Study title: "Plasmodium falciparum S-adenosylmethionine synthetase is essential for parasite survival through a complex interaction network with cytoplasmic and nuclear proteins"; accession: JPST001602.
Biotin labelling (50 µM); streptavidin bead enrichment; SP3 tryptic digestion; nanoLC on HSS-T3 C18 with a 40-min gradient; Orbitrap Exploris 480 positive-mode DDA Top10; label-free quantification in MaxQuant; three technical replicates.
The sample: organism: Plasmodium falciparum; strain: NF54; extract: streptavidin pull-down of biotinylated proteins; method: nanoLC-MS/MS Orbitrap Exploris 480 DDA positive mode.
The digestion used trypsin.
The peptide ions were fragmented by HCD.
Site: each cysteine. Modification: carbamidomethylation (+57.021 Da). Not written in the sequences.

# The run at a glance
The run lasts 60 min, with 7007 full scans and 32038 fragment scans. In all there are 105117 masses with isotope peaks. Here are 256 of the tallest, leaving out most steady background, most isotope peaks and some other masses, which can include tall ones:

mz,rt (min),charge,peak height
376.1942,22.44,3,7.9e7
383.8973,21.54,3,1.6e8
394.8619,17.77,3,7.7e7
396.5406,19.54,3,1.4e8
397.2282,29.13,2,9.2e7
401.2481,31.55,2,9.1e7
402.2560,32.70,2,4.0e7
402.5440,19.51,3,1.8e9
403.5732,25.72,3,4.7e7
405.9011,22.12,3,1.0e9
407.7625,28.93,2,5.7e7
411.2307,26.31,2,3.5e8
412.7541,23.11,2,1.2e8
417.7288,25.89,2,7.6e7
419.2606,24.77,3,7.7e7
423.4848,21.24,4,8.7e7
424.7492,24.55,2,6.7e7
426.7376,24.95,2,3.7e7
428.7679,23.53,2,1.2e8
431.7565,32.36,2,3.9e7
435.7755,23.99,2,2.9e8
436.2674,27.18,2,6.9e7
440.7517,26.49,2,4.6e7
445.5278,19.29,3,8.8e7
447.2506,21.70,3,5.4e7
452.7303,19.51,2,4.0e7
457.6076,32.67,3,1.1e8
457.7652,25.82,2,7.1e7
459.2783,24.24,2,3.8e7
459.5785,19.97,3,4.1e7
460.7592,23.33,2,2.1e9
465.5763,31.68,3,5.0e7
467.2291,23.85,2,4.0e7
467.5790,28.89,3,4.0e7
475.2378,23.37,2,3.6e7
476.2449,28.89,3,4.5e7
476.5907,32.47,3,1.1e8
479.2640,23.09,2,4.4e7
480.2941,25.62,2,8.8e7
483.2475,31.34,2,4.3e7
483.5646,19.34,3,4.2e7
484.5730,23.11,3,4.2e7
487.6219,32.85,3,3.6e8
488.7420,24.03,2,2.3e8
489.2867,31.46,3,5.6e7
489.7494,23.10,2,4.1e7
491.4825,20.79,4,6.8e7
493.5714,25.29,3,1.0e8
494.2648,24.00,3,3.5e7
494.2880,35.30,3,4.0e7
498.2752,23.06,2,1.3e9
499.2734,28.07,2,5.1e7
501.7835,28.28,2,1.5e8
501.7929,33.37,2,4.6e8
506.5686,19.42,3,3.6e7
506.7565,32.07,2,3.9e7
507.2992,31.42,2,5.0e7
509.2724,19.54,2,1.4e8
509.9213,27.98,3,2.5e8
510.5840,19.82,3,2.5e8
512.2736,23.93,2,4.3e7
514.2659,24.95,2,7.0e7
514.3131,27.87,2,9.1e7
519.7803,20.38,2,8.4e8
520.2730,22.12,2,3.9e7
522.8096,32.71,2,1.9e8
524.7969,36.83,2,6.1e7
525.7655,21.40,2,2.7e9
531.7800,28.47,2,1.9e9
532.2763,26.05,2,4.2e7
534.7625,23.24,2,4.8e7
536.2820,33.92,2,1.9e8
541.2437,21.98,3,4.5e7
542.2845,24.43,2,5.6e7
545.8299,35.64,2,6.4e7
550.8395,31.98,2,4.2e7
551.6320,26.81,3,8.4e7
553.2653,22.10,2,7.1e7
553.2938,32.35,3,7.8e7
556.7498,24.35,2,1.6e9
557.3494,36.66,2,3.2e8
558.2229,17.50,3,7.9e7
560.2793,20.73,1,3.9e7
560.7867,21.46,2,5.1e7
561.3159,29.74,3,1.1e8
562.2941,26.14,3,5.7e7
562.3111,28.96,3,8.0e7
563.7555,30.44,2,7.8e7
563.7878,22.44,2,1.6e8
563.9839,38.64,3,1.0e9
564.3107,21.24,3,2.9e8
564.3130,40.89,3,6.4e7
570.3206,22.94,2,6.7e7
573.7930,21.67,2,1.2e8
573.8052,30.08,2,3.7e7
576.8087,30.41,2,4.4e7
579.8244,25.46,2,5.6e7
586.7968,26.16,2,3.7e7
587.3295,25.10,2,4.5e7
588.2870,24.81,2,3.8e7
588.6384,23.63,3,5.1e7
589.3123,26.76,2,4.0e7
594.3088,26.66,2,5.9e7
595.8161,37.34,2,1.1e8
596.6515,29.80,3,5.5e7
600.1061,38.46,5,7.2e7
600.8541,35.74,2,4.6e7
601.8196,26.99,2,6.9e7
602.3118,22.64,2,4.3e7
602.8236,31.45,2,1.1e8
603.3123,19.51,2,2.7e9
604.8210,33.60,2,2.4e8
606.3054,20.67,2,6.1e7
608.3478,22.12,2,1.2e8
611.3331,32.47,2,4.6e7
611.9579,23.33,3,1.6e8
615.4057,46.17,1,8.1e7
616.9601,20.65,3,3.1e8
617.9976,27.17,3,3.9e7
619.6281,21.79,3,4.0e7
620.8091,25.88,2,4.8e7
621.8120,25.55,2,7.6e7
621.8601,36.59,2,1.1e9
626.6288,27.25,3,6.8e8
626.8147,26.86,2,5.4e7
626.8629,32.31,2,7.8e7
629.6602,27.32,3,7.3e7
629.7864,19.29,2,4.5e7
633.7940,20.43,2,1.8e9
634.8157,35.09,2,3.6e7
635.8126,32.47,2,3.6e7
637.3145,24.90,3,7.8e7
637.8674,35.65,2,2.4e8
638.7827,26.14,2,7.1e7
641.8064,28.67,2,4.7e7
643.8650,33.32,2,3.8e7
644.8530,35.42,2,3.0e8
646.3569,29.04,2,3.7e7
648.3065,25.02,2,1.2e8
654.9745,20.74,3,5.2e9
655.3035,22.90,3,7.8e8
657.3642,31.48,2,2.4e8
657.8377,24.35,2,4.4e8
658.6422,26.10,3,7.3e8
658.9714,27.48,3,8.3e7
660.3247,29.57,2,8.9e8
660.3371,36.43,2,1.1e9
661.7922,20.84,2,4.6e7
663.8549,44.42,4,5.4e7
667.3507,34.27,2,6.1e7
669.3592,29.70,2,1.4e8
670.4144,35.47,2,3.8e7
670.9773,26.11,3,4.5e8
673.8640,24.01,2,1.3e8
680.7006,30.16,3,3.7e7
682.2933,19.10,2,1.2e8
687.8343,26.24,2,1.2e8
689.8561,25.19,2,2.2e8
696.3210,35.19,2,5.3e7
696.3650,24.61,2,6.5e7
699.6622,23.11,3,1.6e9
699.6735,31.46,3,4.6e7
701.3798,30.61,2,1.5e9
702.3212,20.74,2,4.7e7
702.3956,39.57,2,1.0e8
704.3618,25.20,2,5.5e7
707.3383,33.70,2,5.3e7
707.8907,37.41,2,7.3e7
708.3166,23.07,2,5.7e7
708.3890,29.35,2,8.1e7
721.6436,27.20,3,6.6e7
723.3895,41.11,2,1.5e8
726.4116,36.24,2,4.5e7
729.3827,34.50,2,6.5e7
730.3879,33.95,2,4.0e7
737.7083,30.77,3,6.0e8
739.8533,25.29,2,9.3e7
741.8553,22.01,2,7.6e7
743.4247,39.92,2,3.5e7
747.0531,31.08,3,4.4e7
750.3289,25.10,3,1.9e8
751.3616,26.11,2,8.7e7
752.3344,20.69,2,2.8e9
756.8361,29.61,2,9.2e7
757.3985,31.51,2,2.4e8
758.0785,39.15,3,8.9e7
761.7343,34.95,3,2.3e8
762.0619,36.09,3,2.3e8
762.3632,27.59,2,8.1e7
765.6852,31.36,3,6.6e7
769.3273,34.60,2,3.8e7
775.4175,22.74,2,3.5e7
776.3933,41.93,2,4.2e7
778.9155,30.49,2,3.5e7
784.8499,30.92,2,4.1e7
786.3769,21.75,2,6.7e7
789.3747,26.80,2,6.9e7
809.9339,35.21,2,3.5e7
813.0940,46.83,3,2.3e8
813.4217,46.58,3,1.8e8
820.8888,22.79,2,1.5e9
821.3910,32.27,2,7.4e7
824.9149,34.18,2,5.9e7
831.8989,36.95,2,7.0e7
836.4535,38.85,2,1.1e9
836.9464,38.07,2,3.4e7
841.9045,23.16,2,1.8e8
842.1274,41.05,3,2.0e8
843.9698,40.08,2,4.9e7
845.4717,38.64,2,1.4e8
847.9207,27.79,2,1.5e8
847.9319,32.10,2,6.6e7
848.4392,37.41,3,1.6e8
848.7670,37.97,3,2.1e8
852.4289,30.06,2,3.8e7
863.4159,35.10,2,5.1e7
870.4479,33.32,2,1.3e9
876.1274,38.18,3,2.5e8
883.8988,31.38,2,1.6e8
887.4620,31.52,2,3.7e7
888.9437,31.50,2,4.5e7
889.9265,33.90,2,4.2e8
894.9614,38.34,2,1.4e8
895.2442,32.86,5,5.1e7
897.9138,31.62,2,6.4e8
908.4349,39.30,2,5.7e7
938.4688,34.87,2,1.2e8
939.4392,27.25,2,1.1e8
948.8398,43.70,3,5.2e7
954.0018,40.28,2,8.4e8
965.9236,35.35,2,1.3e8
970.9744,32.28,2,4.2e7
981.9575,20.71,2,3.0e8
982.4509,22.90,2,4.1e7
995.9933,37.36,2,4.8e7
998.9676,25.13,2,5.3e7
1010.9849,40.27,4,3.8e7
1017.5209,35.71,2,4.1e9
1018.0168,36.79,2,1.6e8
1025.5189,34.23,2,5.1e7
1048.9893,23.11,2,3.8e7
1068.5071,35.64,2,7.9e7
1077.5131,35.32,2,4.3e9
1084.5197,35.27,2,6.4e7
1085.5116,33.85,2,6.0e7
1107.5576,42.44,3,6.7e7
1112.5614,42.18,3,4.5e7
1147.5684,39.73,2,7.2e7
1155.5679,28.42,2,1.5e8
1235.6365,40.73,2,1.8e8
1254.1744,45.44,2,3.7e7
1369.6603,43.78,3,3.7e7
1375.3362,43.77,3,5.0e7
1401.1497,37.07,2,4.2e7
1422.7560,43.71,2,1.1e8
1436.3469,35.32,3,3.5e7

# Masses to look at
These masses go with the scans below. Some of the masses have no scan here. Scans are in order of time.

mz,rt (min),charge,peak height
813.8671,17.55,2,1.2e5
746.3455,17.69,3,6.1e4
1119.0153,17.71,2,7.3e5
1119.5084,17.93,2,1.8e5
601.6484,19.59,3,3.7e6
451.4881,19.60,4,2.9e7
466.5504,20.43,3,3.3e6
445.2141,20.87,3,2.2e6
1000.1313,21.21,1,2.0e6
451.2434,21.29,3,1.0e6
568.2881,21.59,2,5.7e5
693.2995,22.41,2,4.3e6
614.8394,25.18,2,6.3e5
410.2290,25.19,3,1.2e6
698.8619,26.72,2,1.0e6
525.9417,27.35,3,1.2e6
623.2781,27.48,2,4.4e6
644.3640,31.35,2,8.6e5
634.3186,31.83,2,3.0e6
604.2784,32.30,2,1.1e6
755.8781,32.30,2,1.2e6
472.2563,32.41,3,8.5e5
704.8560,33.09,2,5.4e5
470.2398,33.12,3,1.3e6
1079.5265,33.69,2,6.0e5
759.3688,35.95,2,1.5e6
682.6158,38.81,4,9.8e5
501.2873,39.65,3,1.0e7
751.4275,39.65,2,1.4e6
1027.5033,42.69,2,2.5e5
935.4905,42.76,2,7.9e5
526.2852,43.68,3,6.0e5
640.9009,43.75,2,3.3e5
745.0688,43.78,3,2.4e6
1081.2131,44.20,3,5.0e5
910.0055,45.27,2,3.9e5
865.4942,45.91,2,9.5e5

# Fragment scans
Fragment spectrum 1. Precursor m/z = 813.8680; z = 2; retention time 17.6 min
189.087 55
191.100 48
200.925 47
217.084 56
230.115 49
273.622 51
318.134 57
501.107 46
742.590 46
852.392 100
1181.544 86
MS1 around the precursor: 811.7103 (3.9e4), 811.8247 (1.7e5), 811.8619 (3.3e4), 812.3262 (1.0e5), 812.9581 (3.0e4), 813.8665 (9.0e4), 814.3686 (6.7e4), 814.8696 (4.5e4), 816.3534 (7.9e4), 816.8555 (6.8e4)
Top hit: SETQTDINNYEQGK
Est. probability: 90%
Peak annotations:
189.087  a2
217.084  b2
230.115  int. TQ
318.134  b3
852.392  y7
1181.544  y10

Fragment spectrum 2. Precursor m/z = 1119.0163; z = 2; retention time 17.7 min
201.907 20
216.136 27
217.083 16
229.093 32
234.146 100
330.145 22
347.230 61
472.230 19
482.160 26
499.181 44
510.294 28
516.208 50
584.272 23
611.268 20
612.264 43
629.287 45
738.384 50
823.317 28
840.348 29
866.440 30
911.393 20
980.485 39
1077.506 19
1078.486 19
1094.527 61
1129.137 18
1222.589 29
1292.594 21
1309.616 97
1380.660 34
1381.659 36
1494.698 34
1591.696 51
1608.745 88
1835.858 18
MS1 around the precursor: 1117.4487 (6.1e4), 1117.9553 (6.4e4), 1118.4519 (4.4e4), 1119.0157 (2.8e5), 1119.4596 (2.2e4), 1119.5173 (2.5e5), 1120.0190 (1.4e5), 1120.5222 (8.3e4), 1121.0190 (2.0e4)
Top hit: ADTNNINNASQNNQNNYISK
Est. probability: 99%
Peak annotations:
216.136  y2-H2O
217.083  int. DT
229.093  int. NN
234.146  y2
330.145  int. TNN
347.230  y3
499.181  b5-NH3
510.294  y4
516.208  b5
612.264  b6-NH3
629.287  b6
738.384  y6
840.348  b8-NH3
866.440  y7
911.393  b9-NH3
980.485  y8
1077.506  y9-NH3
1094.527  y9
1222.589  y10
1292.594  y11-NH3
1309.616  y11
1380.660  y12
1381.659  y12 13C
1494.698  y13
1608.745  y14
1835.858  y16

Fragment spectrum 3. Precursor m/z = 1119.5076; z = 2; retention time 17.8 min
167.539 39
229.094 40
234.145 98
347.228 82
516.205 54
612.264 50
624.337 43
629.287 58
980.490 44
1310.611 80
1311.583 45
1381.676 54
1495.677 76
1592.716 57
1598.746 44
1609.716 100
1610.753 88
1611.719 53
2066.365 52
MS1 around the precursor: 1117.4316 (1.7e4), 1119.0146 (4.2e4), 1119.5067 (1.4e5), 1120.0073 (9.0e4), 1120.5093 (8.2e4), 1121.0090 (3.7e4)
Compared with scan 2, this peptide measures about 0.98 Da heavier. The peaks in common include that scan's b5, b6, y2, y3 and y8. Shifted by that mass: that scan's y11 to 1310.611, y13 to 1495.677, y14 to 1609.716.
Top hit: ADTNNINNASQN(+0.98)NQNNYISK
Est. probability: 60%
Alternative assignments: ADTNNINNASQNNQN(+0.98)NYISK (prob. 15%); ADTNNINNASQNN(+0.98)QNNYISK (prob. 5%)
Peak annotations, assuming the first:
229.094  int. NN
234.145  y2
347.228  y3
516.205  b5
612.264  b6-NH3
624.337  y5
629.287  b6
980.490  y8
1310.611  y11
1495.677  y13
1592.716  y14-NH3
1609.716  y14

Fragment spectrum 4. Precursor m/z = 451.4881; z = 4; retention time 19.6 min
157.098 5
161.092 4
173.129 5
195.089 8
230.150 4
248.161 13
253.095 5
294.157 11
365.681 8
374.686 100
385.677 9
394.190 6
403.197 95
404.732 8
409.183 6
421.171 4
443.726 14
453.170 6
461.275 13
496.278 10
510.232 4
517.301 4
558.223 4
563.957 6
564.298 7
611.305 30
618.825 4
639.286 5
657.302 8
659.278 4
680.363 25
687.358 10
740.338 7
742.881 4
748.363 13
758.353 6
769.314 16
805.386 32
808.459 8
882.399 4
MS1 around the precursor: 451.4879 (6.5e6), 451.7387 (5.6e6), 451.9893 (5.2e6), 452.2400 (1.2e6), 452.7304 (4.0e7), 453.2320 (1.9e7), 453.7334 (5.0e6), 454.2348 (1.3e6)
Top hit: ISTQHAEDIKYEQLK
Est. probability: 99%
Peak annotations:
173.129  a2
404.732  y6++
461.275  y7++
517.301  y4
563.957  y14+++
618.825  y10++
680.363  y5
687.358  y11++
742.881  y12-NH3++
808.459  y6
882.399  b8

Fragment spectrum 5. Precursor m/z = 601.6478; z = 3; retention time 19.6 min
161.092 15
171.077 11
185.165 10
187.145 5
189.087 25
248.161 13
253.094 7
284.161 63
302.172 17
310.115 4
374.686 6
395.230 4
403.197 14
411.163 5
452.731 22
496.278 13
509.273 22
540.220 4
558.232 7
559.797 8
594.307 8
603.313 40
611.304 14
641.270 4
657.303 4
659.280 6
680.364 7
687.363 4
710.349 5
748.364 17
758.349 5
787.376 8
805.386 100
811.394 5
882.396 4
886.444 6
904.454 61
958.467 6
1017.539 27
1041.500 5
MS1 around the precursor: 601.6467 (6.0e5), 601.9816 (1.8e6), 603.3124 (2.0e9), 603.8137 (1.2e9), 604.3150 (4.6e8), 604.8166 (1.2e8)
Top hit: ISTQHAEDIKYEQLK
Est. probability: 40%
Peak annotations:
284.161  b3-H2O
302.172  b3
680.364  y5
687.363  y11++
882.396  b8

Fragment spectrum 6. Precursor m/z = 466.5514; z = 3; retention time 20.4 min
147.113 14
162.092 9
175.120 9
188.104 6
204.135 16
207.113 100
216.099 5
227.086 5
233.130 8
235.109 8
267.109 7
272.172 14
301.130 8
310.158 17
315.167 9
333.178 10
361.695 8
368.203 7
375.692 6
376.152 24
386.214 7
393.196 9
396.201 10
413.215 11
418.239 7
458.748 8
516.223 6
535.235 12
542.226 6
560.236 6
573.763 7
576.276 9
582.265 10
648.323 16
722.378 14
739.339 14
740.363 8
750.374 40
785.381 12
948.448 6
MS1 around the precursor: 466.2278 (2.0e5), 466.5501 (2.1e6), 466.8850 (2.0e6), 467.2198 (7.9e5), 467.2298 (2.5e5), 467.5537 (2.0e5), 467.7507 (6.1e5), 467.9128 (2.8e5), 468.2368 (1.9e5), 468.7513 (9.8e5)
Top hit: SFNTYHLSDEGK
Est. probability: 99%
Peak annotations:
147.113  y1
188.104  int. NT-CO
204.135  y2
207.113  a2
216.099  int. NT
235.109  b2
301.130  int. YH
315.167  y3-H2O
333.178  y3
393.196  y7++
516.223  int. NTYH
535.235  y5
573.763  y10-NH3++
648.323  y6
785.381  y7
948.448  y8

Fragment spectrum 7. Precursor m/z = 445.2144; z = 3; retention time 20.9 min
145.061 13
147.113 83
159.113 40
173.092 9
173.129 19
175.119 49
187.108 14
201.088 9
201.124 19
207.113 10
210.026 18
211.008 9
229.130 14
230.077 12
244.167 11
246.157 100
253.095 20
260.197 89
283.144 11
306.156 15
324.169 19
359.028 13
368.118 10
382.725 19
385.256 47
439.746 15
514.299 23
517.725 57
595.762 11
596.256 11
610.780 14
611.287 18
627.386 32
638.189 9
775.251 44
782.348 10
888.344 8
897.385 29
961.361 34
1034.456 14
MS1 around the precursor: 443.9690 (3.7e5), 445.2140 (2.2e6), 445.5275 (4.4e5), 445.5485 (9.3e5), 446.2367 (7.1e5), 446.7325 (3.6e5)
Top hit: LSVHDDEYDIK
Est. probability: 99%
Peak annotations:
147.113  y1
173.129  a2
201.124  b2
260.197  y2
306.156  int. SVH-H2O
324.169  int. SVH
368.118  int. HDD
517.725  y8++
610.780  y10++
611.287  y10++ 13C
782.348  y6
897.385  y7
1034.456  y8

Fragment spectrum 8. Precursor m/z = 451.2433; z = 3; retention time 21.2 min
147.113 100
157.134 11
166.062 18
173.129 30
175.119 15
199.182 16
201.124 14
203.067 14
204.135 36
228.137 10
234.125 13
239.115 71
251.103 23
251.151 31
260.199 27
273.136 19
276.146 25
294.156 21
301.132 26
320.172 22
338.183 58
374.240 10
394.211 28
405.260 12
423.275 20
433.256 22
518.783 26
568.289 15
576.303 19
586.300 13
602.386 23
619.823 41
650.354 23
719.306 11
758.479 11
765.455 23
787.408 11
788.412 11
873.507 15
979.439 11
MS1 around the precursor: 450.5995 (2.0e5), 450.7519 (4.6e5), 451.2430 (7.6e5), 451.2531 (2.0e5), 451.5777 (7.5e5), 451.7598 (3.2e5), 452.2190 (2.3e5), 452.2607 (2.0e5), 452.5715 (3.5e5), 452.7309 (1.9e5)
Top hit: LSDYDKQELLK
Est. probability: 99%
Peak annotations:
147.113  y1
173.129  a2
201.124  b2
260.199  y2
518.783  y8++
576.303  y9++
619.823  y10++
758.479  y6
873.507  y7
979.439  b8

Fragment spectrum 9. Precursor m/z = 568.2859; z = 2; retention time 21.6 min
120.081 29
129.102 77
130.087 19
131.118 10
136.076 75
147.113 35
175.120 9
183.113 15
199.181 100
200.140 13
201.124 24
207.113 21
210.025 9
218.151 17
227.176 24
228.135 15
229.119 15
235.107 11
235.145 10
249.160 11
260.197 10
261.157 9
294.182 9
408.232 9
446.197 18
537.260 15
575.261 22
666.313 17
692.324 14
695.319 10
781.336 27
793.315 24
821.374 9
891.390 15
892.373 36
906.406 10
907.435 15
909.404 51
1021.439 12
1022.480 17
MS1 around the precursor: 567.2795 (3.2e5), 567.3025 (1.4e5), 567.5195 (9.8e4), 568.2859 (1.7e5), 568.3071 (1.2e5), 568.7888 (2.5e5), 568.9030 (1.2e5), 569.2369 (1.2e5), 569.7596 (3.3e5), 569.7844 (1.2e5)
Top hit: LLQDEENFK
Est. probability: 99%
Peak annotations:
120.081  imm F
129.102  y1-H2O
130.087  y1-NH3
147.113  y1
199.181  a2
227.176  b2
294.182  y2
446.197  y7-H2O++
537.260  y4
666.313  y5
781.336  y6
891.390  y7-H2O
892.373  y7-NH3
909.404  y7
1022.480  y8

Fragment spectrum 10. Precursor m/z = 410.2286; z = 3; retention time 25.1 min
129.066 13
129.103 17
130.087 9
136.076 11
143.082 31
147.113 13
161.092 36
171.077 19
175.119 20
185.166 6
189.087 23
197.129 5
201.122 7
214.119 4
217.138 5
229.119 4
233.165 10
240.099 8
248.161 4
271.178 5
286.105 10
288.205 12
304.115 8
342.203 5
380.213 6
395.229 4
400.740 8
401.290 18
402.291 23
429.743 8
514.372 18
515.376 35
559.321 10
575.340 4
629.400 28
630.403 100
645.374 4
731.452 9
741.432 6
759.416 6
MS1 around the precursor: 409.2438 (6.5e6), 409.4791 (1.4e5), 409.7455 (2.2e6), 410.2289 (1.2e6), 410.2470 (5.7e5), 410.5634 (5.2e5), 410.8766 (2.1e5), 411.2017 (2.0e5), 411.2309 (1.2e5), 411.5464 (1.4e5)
Top hit: EQIVNHLFTK
Est. probability: 90%
Peak annotations:
129.103  y1-H2O
130.087  y1-NH3
147.113  y1
240.099  b2-H2O
248.161  y2
380.213  y6++
395.229  y3
429.743  y7++
645.374  y5
759.416  y6

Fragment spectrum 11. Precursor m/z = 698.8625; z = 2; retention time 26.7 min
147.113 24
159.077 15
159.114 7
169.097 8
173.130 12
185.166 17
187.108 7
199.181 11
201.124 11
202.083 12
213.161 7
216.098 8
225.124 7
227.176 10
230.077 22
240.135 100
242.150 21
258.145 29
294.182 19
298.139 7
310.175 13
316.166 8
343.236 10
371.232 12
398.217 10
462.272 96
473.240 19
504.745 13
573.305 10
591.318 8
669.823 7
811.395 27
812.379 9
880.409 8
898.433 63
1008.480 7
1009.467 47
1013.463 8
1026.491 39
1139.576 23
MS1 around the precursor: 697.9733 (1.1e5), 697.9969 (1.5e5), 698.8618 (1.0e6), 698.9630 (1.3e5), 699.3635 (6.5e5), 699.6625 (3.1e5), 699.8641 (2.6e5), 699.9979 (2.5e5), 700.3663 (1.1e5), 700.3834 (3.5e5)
Top hit: ASVIQSGYEPAFK
Est. probability: 99%
Peak annotations:
147.113  y1
159.077  b2
159.114  int. SV-CO
169.097  int. PA
185.166  int. VI-CO
187.108  int. SV
213.161  int. VI
216.098  int. QS
240.135  b3-H2O
242.150  int. IQ
258.145  b3
294.182  y2
298.139  int. EPA
316.166  int. PAF
343.236  a4
371.232  b4
462.272  y4
504.745  y9-H2O++
573.305  y5-H2O
591.318  y5
811.395  y7
898.433  y8
1008.480  y9-H2O
1009.467  y9-NH3
1026.491  y9
1139.576  y10

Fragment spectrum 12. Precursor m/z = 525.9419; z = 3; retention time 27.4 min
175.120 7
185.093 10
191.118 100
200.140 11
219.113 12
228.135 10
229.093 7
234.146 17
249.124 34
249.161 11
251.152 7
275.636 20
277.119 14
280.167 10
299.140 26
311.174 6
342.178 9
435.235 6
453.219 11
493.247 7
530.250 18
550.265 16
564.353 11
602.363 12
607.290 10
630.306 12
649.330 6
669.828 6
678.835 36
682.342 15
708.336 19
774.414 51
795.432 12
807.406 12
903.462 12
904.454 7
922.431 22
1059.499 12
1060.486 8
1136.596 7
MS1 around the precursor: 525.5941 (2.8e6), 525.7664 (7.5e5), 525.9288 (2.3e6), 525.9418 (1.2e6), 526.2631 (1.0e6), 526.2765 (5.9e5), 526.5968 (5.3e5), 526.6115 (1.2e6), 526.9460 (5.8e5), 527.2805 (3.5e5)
Top hit: YYINNLIYKEDK
Est. probability: 90%
Peak annotations:
299.140  a2
649.330  b10-NH3++
682.342  y5
795.432  y6
1136.596  y9
Probably co-isolated: AFPSLHDVTNMQSK [z=3] - b2 219.113, y2 234.146, y4 493.247, y5 607.290, y6 708.336, y7 807.406, y8 922.431

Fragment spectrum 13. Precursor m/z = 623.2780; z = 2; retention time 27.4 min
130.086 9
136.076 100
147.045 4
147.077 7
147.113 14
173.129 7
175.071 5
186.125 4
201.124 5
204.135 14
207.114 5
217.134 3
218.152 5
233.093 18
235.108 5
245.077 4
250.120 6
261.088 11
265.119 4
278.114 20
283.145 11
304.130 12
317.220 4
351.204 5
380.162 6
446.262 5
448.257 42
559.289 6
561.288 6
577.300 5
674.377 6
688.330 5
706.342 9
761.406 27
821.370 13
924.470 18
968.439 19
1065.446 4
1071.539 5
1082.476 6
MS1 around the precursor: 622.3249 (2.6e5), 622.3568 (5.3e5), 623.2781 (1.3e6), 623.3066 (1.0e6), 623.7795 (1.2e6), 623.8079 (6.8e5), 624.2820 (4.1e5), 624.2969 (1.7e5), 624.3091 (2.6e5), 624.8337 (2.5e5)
Top hit: YNFDEEPFGK
Est. probability: 99%
Peak annotations:
130.086  y1-NH3
136.076  imm Y
147.113  y1
186.125  y2-H2O
204.135  y2
245.077  int. DE
250.120  a2
261.088  b2-NH3
278.114  b2
351.204  y3
448.257  y4
559.289  y5-H2O
577.300  y5
688.330  y6-H2O
706.342  y6
821.370  y7
968.439  y8
1065.446  y9-NH3
1082.476  y9
Probably co-isolated: SSFYSIDEVAK [z=2] - b2 175.071, y2 218.152, y3 317.220, y4 446.262, y5 561.288, y6 674.377, y7 761.406, y8 924.470, y9 1071.539

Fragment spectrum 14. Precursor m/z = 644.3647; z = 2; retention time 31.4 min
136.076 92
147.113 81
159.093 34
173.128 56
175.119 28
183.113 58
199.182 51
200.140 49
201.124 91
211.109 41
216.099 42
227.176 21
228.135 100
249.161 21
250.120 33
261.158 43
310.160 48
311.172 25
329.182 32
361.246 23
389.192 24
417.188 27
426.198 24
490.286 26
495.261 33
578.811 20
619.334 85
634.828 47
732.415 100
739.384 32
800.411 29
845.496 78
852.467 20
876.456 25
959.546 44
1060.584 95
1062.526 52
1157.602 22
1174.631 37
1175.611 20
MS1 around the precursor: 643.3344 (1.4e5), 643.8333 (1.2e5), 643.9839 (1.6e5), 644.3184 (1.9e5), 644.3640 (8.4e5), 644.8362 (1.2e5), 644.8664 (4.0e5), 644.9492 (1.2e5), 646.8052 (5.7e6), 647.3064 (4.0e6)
Top hit: LNTNLIEETIK
Est. probability: 99%
Peak annotations:
147.113  y1
199.182  int. LI-CO
200.140  a2
211.109  b2-NH3
216.099  int. NT
227.176  int. LI
228.135  b2
311.172  b3-H2O
329.182  b3
361.246  y3
426.198  b4-NH3
490.286  y4
578.811  y10-H2O++
619.334  y5
732.415  y6
845.496  y7
959.546  y8
1060.584  y9
1157.602  y10-NH3
1174.631  y10

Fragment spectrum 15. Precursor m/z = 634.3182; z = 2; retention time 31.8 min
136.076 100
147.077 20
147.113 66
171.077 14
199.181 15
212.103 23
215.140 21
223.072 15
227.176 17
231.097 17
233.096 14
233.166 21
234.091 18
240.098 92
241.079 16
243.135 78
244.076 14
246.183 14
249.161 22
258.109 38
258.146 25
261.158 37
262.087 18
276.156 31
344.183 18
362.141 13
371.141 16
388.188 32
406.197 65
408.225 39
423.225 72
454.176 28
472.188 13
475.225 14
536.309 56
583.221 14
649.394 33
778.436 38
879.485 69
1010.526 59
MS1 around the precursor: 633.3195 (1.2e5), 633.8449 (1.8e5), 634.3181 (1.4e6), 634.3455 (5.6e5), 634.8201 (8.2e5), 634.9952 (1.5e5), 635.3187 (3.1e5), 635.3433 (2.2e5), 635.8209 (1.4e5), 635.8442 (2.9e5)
Top hit: EQMTEILFEK
Est. probability: 99%
Peak annotations:
147.113  y1
199.181  int. IL-CO
215.140  int. EI-CO
227.176  int. IL
231.097  int. TE
233.096  int. MT
233.166  int. LF-CO
240.098  b2-H2O
243.135  int. EI
258.109  b2
258.146  y2-H2O
261.158  int. LF
276.156  y2
344.183  int. TEI
362.141  int. MTE
371.141  b3-H2O
406.197  y3-NH3
423.225  y3
472.188  b4-H2O
475.225  int. MTEI
536.309  y4
649.394  y5
778.436  y6
879.485  y7
1010.526  y8

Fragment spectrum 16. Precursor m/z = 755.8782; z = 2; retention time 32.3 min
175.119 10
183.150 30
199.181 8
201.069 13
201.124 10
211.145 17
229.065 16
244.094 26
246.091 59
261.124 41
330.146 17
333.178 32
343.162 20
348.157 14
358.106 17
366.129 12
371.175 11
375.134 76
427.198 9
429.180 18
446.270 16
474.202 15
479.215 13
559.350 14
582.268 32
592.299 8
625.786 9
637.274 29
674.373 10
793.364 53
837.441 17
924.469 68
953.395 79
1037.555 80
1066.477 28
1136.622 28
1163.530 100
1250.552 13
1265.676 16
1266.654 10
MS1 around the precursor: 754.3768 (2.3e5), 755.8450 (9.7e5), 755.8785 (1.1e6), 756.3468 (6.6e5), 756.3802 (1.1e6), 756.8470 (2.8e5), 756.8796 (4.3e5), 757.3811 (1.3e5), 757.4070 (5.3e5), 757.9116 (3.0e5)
Top hit: MNEVISYDLIGEK
Est. probability: 99%
Peak annotations:
201.124  int. IS
229.065  b2-NH3
244.094  int. NE
246.091  b2
333.178  y3
343.162  int. NEV
358.106  b3-NH3
366.129  int. SYD
375.134  b3
474.202  b4
479.215  int. ISYD
559.350  y5
674.373  y6
837.441  y7
924.469  y8
1037.555  y9
1136.622  y10
1265.676  y11

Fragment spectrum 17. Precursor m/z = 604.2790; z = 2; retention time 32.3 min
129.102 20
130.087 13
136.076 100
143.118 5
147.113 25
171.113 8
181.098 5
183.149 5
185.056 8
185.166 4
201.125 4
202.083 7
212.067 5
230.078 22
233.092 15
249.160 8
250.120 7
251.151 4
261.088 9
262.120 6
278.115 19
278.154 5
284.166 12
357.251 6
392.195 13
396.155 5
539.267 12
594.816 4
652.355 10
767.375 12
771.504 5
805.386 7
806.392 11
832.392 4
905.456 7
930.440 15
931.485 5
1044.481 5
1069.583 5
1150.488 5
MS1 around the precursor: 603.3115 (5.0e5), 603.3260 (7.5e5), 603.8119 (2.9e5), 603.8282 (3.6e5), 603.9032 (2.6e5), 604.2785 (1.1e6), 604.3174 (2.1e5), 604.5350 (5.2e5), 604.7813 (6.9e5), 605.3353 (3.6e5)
Top hit: YNYDIFNMK
Est. probability: 99%
Peak annotations:
129.102  y1-H2O
130.087  y1-NH3
136.076  imm Y
147.113  y1
250.120  a2
261.088  b2-NH3
262.120  int. FN
278.115  b2
278.154  y2
392.195  y3
539.267  y4
652.355  y5
767.375  y6
930.440  y7
1044.481  y8

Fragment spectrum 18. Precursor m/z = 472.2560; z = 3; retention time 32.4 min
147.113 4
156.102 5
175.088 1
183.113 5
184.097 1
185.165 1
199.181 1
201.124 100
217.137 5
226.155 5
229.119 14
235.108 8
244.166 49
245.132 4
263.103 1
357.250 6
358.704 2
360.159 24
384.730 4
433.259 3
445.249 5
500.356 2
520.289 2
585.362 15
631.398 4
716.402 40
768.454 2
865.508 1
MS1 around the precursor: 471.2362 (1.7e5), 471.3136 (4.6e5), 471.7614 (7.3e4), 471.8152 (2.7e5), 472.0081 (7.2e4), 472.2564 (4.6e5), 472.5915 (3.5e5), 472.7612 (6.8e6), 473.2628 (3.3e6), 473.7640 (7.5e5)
Top hit: DFISSPHMIVIR
Est. probability: 90%
Peak annotations:
235.108  a2
263.103  b2
384.730  y6++
433.259  y7++
500.356  y4
520.289  y9++
631.398  y5
768.454  y6
865.508  y7

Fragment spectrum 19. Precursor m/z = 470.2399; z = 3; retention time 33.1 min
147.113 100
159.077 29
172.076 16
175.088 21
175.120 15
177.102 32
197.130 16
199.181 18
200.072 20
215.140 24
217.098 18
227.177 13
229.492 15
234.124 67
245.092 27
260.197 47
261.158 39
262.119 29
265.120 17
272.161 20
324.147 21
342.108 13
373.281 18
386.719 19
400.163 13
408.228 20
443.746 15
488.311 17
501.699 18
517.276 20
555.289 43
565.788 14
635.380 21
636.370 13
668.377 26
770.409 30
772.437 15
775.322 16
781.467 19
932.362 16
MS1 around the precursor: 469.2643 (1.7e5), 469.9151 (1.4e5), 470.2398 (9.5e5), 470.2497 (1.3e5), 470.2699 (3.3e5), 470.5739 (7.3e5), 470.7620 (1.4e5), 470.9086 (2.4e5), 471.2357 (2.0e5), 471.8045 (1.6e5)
Top hit: NFNFNHFDIIK
Est. probability: 99%
Peak annotations:
147.113  y1
199.181  int. II-CO
227.177  int. II
234.124  a2
245.092  b2-NH3
260.197  y2
262.119  b2
373.281  y3
386.719  y6++
400.163  int. HFD
443.746  y7++
488.311  y4
517.276  y8++
565.788  y9-NH3++
635.380  y5
772.437  y6

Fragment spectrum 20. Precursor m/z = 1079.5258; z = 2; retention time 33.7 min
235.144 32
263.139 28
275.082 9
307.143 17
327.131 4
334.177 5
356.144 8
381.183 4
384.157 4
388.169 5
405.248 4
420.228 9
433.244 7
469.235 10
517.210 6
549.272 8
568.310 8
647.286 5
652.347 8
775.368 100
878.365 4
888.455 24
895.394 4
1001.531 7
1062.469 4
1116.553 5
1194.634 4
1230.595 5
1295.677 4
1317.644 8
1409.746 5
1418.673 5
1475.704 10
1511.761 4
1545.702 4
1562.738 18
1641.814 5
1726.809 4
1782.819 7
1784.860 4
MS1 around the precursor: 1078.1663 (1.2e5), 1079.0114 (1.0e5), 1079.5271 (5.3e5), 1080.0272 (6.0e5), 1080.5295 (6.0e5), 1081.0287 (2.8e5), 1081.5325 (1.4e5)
Top hit: YVLGYSGTSNDILPEEICK
Est. probability: 99%
Peak annotations:
235.144  a2
263.139  b2
307.143  y2
334.177  int. LGY
356.144  int. PEE
405.248  a4
420.228  y3
433.244  b4
549.272  y4
775.368  y6
888.455  y7
1001.531  y8
1116.553  y9
1230.595  y10
1317.644  y11
1418.673  y12
1475.704  y13
1545.702  y14-NH3
1562.738  y14
1782.819  y16

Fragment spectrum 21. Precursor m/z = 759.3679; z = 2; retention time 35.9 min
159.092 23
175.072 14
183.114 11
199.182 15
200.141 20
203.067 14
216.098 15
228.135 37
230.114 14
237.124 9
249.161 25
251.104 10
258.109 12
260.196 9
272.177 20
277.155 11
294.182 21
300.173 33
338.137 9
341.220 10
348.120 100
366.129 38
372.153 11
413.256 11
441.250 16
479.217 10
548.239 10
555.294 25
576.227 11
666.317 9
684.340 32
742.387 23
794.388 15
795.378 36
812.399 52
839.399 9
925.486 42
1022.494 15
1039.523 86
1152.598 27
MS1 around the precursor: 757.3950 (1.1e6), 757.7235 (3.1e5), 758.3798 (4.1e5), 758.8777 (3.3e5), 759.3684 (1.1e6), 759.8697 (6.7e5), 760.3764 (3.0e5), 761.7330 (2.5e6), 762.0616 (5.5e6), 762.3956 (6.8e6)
Top hit: DSYLNIQENFFK
Est. probability: 99%
Peak annotations:
175.072  a2
200.141  int. LN-CO
203.067  b2
228.135  int. LN
230.114  int. QE-CO
251.104  int. SY
258.109  int. QE
277.155  y2-NH3
294.182  y2
338.137  a3
341.220  int. LNI
348.120  b3-H2O
366.129  b3
372.153  int. QEN
441.250  y3
479.217  b4
555.294  y4
576.227  b5-NH3
666.317  y5-H2O
684.340  y5
794.388  y6-H2O
795.378  y6-NH3
812.399  y6
925.486  y7
1022.494  y8-NH3
1039.523  y8
1152.598  y9

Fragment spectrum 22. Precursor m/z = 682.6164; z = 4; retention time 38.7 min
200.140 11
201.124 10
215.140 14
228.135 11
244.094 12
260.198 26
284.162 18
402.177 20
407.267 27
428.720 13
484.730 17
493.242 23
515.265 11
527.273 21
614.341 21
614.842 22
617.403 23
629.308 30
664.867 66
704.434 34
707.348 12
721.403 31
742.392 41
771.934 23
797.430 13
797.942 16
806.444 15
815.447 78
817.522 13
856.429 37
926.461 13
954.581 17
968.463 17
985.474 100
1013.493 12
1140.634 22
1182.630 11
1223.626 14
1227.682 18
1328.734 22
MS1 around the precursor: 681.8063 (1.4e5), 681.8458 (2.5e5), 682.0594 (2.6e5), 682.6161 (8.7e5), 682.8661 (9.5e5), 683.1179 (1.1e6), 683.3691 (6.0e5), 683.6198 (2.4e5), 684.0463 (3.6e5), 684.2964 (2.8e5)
Top hit: YTHLNLNEISTLTSGEHLSPIFLK
Est. probability: 99%
Peak annotations:
200.140  int. LN-CO
201.124  int. IS
215.140  int. TL
228.135  int. LN
244.094  int. NE
260.198  y2
402.177  b3
407.267  y3
428.720  b7++
484.730  b8-NH3++
493.242  b8++
515.265  b4
614.341  y11++
614.842  y11++ 13C
617.403  y5
629.308  b5
664.867  y12++
704.434  y6
721.403  y13++
742.392  b6
771.934  y14++
806.444  y15-H2O++
815.447  y15++
817.522  y7
856.429  b7
954.581  y8
968.463  b8-NH3
985.474  b8
1140.634  y10
1227.682  y11
1328.734  y12

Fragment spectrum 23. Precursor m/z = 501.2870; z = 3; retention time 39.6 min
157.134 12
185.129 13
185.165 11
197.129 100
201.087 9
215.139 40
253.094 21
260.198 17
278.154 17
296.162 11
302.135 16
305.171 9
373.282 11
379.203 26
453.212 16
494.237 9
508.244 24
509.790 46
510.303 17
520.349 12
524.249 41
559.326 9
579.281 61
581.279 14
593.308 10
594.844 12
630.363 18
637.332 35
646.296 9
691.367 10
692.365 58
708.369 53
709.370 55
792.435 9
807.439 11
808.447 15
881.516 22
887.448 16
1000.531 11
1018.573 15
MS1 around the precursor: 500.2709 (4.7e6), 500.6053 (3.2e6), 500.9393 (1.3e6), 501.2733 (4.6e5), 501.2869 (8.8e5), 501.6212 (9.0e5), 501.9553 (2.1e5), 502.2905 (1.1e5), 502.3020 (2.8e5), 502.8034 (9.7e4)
Top hit: EIAAVHDVFFLIK
Est. probability: 99%
Peak annotations:
215.139  a2
260.198  y2
296.162  b3-H2O
373.282  y3
509.790  y8++
520.349  y4
559.326  y9++
594.844  y10++
630.363  y11++
881.516  y7
1018.573  y8
Probably co-isolated: SLHDALAVLAETMK [z=3] - y2 278.154, y3 379.203, b4 453.212, y4 508.244, b5 524.249, y5 579.281, b6 637.332, y6 692.365, b7 708.369, b8 807.439

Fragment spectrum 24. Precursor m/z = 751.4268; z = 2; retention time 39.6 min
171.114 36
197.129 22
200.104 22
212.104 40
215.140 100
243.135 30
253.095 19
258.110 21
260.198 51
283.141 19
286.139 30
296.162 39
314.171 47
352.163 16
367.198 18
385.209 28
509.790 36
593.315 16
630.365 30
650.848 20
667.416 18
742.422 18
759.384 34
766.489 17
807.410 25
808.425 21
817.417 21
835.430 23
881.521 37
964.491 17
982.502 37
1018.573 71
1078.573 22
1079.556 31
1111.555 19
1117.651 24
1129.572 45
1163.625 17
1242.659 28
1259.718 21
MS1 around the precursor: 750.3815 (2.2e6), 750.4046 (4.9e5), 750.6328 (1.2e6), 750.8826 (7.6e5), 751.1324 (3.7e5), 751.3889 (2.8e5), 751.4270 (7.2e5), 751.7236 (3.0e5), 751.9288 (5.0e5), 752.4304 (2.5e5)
Same neutral mass as scan 23, at another charge and at about the same time. Shared peaks include scan 23's y2, y7, y8, y8++ and y11++.
Top hit: EIAAVHDVFFLIK
Est. probability: 99%
Peak annotations:
171.114  int. AV
215.140  a2
243.135  b2
253.095  int. HD
260.198  y2
296.162  b3-H2O
314.171  b3
352.163  int. VHD
367.198  b4-H2O
385.209  b4
509.790  y8++
630.365  y11++
667.416  y5
742.422  prec-H2O++
766.489  y6
817.417  b8-H2O
835.430  b8
881.521  y7
964.491  b9-H2O
982.502  b9
1018.573  y8
1111.555  b10-H2O
1117.651  y9
1129.572  b10
1242.659  b11
1259.718  y11

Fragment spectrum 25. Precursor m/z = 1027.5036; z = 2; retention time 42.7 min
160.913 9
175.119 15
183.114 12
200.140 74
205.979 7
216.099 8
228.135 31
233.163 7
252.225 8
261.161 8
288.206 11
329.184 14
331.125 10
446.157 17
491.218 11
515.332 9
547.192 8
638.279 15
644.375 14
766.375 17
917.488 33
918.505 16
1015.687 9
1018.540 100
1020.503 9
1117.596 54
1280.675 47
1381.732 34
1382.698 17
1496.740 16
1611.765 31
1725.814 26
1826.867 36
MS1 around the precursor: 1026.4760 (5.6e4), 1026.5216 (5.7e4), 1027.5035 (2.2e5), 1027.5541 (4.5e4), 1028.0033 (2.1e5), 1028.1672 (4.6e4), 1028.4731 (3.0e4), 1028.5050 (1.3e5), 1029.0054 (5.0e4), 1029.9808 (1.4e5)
Top hit: NITNDDTYVTCLENLLR
Est. probability: 99%
Peak annotations:
175.119  y1
200.140  a2
216.099  int. TN
228.135  b2
288.206  y2
329.184  b3
331.125  int. TND
446.157  int. TNDD
515.332  y4
644.375  y5
917.488  y7
1018.540  y8
1117.596  y9
1280.675  y10
1381.732  y11
1496.740  y12
1611.765  y13
1725.814  y14
1826.867  y15

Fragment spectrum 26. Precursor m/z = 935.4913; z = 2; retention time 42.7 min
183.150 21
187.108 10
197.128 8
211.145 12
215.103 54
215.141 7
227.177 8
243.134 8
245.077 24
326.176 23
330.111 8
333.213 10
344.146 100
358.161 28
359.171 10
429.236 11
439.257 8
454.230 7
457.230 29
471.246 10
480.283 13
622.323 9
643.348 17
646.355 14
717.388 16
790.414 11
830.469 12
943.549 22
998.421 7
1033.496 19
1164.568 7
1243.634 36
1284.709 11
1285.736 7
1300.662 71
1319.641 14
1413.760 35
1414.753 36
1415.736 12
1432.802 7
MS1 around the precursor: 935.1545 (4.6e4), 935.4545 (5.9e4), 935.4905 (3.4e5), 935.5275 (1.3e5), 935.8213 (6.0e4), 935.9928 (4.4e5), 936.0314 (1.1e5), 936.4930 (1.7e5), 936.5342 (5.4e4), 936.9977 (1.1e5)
Top hit: VDEILGPINEFYFSVK
Est. probability: 99%
Peak annotations:
183.150  int. PI-CO
187.108  a2
211.145  int. PI
215.103  b2
215.141  int. EI-CO
227.177  int. IL
243.134  int. EI
245.077  int. DE
333.213  y3
344.146  b3
358.161  int. DEI
429.236  a4
454.230  int. PINE
457.230  b4
471.246  int. DEIL
480.283  y4
622.323  y10++
643.348  y5
790.414  y6
1033.496  y8
1243.634  y10
1300.662  y11
1413.760  y12
1414.753  y12 13C

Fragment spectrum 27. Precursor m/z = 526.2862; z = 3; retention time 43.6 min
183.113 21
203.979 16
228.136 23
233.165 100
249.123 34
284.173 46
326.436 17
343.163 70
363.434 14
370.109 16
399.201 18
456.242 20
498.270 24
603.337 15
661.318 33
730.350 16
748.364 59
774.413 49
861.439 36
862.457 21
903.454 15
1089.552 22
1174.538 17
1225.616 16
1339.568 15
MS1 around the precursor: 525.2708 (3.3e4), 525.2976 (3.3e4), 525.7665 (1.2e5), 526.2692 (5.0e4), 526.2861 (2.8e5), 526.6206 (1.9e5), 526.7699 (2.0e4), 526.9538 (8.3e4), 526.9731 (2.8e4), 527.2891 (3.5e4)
Top hit: FILNDLLSYVDHK
Est. probability: 99%
Peak annotations:
228.136  int. LN
233.165  a2
284.173  y2
343.163  int. LND
399.201  y3
498.270  y4
661.318  y5
730.350  y6-H2O
748.364  y6
861.439  y7
1089.552  y9

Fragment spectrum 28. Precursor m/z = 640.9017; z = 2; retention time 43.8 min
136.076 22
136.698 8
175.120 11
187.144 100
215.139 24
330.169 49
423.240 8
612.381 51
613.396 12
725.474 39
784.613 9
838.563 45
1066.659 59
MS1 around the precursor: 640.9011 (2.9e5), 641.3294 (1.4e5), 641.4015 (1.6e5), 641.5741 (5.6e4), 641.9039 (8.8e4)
Top hit: TIDILLPNILR
Est. probability: 99%
Peak annotations:
175.120  y1
187.144  a2
215.139  b2
330.169  b3
612.381  y5
725.474  y6
838.563  y7
1066.659  y9

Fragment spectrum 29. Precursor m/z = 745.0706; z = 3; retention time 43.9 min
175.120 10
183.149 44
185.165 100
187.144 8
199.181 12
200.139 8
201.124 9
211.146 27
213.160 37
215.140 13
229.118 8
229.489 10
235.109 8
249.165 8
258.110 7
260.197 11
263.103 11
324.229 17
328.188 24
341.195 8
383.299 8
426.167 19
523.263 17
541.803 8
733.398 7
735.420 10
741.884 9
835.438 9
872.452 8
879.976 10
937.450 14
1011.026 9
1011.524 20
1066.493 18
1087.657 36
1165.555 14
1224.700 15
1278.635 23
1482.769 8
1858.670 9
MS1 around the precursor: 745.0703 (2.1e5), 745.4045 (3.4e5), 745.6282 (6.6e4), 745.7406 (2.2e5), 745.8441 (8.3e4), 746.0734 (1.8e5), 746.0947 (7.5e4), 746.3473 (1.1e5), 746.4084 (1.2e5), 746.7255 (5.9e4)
Top hit: VIDFYIEEHPLNLYNLLK
Est. probability: 90%
Peak annotations:
183.149  int. PL-CO
185.165  a2
187.144  y3++
201.124  int. ID-CO
211.146  int. PL
213.160  b2
229.118  int. ID
235.109  int. DF-CO
260.197  y2
263.103  int. DF
328.188  b3
426.167  int. DFY
733.398  b6-H2O
879.976  y14++
1011.026  y16++
1011.524  y16++ 13C
1087.657  y9
1224.700  y10

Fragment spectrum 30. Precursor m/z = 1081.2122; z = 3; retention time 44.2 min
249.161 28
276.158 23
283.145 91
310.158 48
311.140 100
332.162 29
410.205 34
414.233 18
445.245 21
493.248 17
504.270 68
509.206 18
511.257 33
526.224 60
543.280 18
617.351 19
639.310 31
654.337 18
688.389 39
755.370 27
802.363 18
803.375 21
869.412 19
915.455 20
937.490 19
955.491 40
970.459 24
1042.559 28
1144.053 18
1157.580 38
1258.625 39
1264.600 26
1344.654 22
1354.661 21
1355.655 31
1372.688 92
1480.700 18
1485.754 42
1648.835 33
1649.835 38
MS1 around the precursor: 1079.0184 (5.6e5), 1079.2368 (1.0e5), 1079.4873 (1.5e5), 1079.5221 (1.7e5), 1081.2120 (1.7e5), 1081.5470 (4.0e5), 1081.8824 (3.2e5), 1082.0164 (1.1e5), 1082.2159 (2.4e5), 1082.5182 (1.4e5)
Top hit: YFVTPSFLPGQNELYINTDK(+226.08)AIDLEK
Est. probability: 90%
Peak annotations:
276.158  y2
283.145  a2
311.140  b2
332.162  int. PSF
410.205  b3
445.245  int. FVTP
493.248  b4-H2O
504.270  y4
511.257  b4
526.224  int. PGQNE
617.351  y5
639.310  int. PGQNEL
688.389  y6
937.490  b8-H2O
955.491  b8
1042.559  y7
1144.053  y18++
1157.580  y8
1258.625  y9
1354.661  y10-H2O
1355.655  y10-NH3
1372.688  y10
1480.700  b13
1485.754  y11
1648.835  y12
1649.835  y12 13C

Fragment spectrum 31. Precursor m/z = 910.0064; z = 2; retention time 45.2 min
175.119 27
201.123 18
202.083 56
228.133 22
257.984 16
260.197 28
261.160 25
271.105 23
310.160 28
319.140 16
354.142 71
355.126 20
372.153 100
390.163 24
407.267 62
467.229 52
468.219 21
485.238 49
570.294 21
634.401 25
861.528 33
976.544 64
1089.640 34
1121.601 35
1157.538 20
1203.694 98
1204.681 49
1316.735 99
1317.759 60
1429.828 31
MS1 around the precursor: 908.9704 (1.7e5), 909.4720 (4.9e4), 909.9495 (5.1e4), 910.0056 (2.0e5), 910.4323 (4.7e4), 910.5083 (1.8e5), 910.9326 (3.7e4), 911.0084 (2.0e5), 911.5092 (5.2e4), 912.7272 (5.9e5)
Top hit: SNSTILNLDNLNIFLK
Est. probability: 99%
Peak annotations:
202.083  b2
228.133  int. LN
260.197  y2
261.160  int. IF
271.105  b3-H2O
372.153  b4-H2O
390.163  b4
407.267  y3
485.238  b5-H2O
634.401  y5
861.528  y7
976.544  y8
1089.640  y9
1203.694  y10
1316.735  y11
1429.828  y12

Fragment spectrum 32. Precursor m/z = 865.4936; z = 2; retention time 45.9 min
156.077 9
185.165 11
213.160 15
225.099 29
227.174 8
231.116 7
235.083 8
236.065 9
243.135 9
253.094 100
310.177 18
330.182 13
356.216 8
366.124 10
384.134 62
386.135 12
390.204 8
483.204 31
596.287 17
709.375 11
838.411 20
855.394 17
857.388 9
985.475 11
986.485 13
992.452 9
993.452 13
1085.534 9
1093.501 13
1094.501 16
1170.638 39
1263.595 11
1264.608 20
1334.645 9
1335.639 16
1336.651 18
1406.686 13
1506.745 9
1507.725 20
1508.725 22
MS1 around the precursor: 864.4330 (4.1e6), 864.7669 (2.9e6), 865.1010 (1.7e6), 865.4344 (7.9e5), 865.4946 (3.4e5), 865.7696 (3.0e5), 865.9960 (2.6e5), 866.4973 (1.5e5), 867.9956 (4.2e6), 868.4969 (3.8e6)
Top hit: VLFSLPENILENTLK
Est. probability: 60%
Peak annotations:
185.165  a2
213.160  b2
1170.638  y10
Probably co-isolated: DHMVLLEFVTAAGITHGMDELYK [z=3] - b2 253.094, y2 310.177, b3 384.134, b4 483.204, b5 596.287, b6 709.375, b7 838.411, y7 855.394, b8 985.475, y8 992.452, y9 1093.501, y12 1334.645

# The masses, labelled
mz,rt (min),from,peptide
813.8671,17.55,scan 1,SETQTDINNYEQGK
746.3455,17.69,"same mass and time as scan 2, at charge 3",ADTNNINNASQNNQNNYISK
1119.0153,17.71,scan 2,ADTNNINNASQNNQNNYISK
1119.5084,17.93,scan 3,ADTNNINNASQN(+0.98)NQNNYISK (site uncertain)
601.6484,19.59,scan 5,ISTQHAEDIKYEQLK (only a guess)
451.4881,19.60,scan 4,ISTQHAEDIKYEQLK
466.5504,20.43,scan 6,SFNTYHLSDEGK
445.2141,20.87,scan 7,LSVHDDEYDIK
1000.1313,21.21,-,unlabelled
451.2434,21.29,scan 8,LSDYDKQELLK
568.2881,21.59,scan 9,LLQDEENFK
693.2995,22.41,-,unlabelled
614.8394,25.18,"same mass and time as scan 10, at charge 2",EQIVNHLFTK
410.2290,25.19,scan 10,EQIVNHLFTK
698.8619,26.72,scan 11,ASVIQSGYEPAFK
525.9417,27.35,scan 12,YYINNLIYKEDK
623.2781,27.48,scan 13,YNFDEEPFGK
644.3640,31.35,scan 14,LNTNLIEETIK
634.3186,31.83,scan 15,EQMTEILFEK
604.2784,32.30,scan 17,YNYDIFNMK
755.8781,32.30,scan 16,MNEVISYDLIGEK
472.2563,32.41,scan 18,DFISSPHMIVIR
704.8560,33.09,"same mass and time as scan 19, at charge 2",NFNFNHFDIIK
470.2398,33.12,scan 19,NFNFNHFDIIK
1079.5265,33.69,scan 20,YVLGYSGTSNDILPEEICK
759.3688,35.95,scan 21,DSYLNIQENFFK
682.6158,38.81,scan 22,YTHLNLNEISTLTSGEHLSPIFLK
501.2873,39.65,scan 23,EIAAVHDVFFLIK
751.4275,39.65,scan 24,EIAAVHDVFFLIK
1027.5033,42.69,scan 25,NITNDDTYVTCLENLLR
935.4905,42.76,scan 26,VDEILGPINEFYFSVK
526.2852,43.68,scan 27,FILNDLLSYVDHK
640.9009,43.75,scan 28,TIDILLPNILR
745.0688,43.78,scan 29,VIDFYIEEHPLNLYNLLK
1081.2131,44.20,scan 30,YFVTPSFLPGQNELYINTDK(+226.08)AIDLEK
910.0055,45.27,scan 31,SNSTILNLDNLNIFLK
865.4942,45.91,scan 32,VLFSLPENILENTLK (uncertain)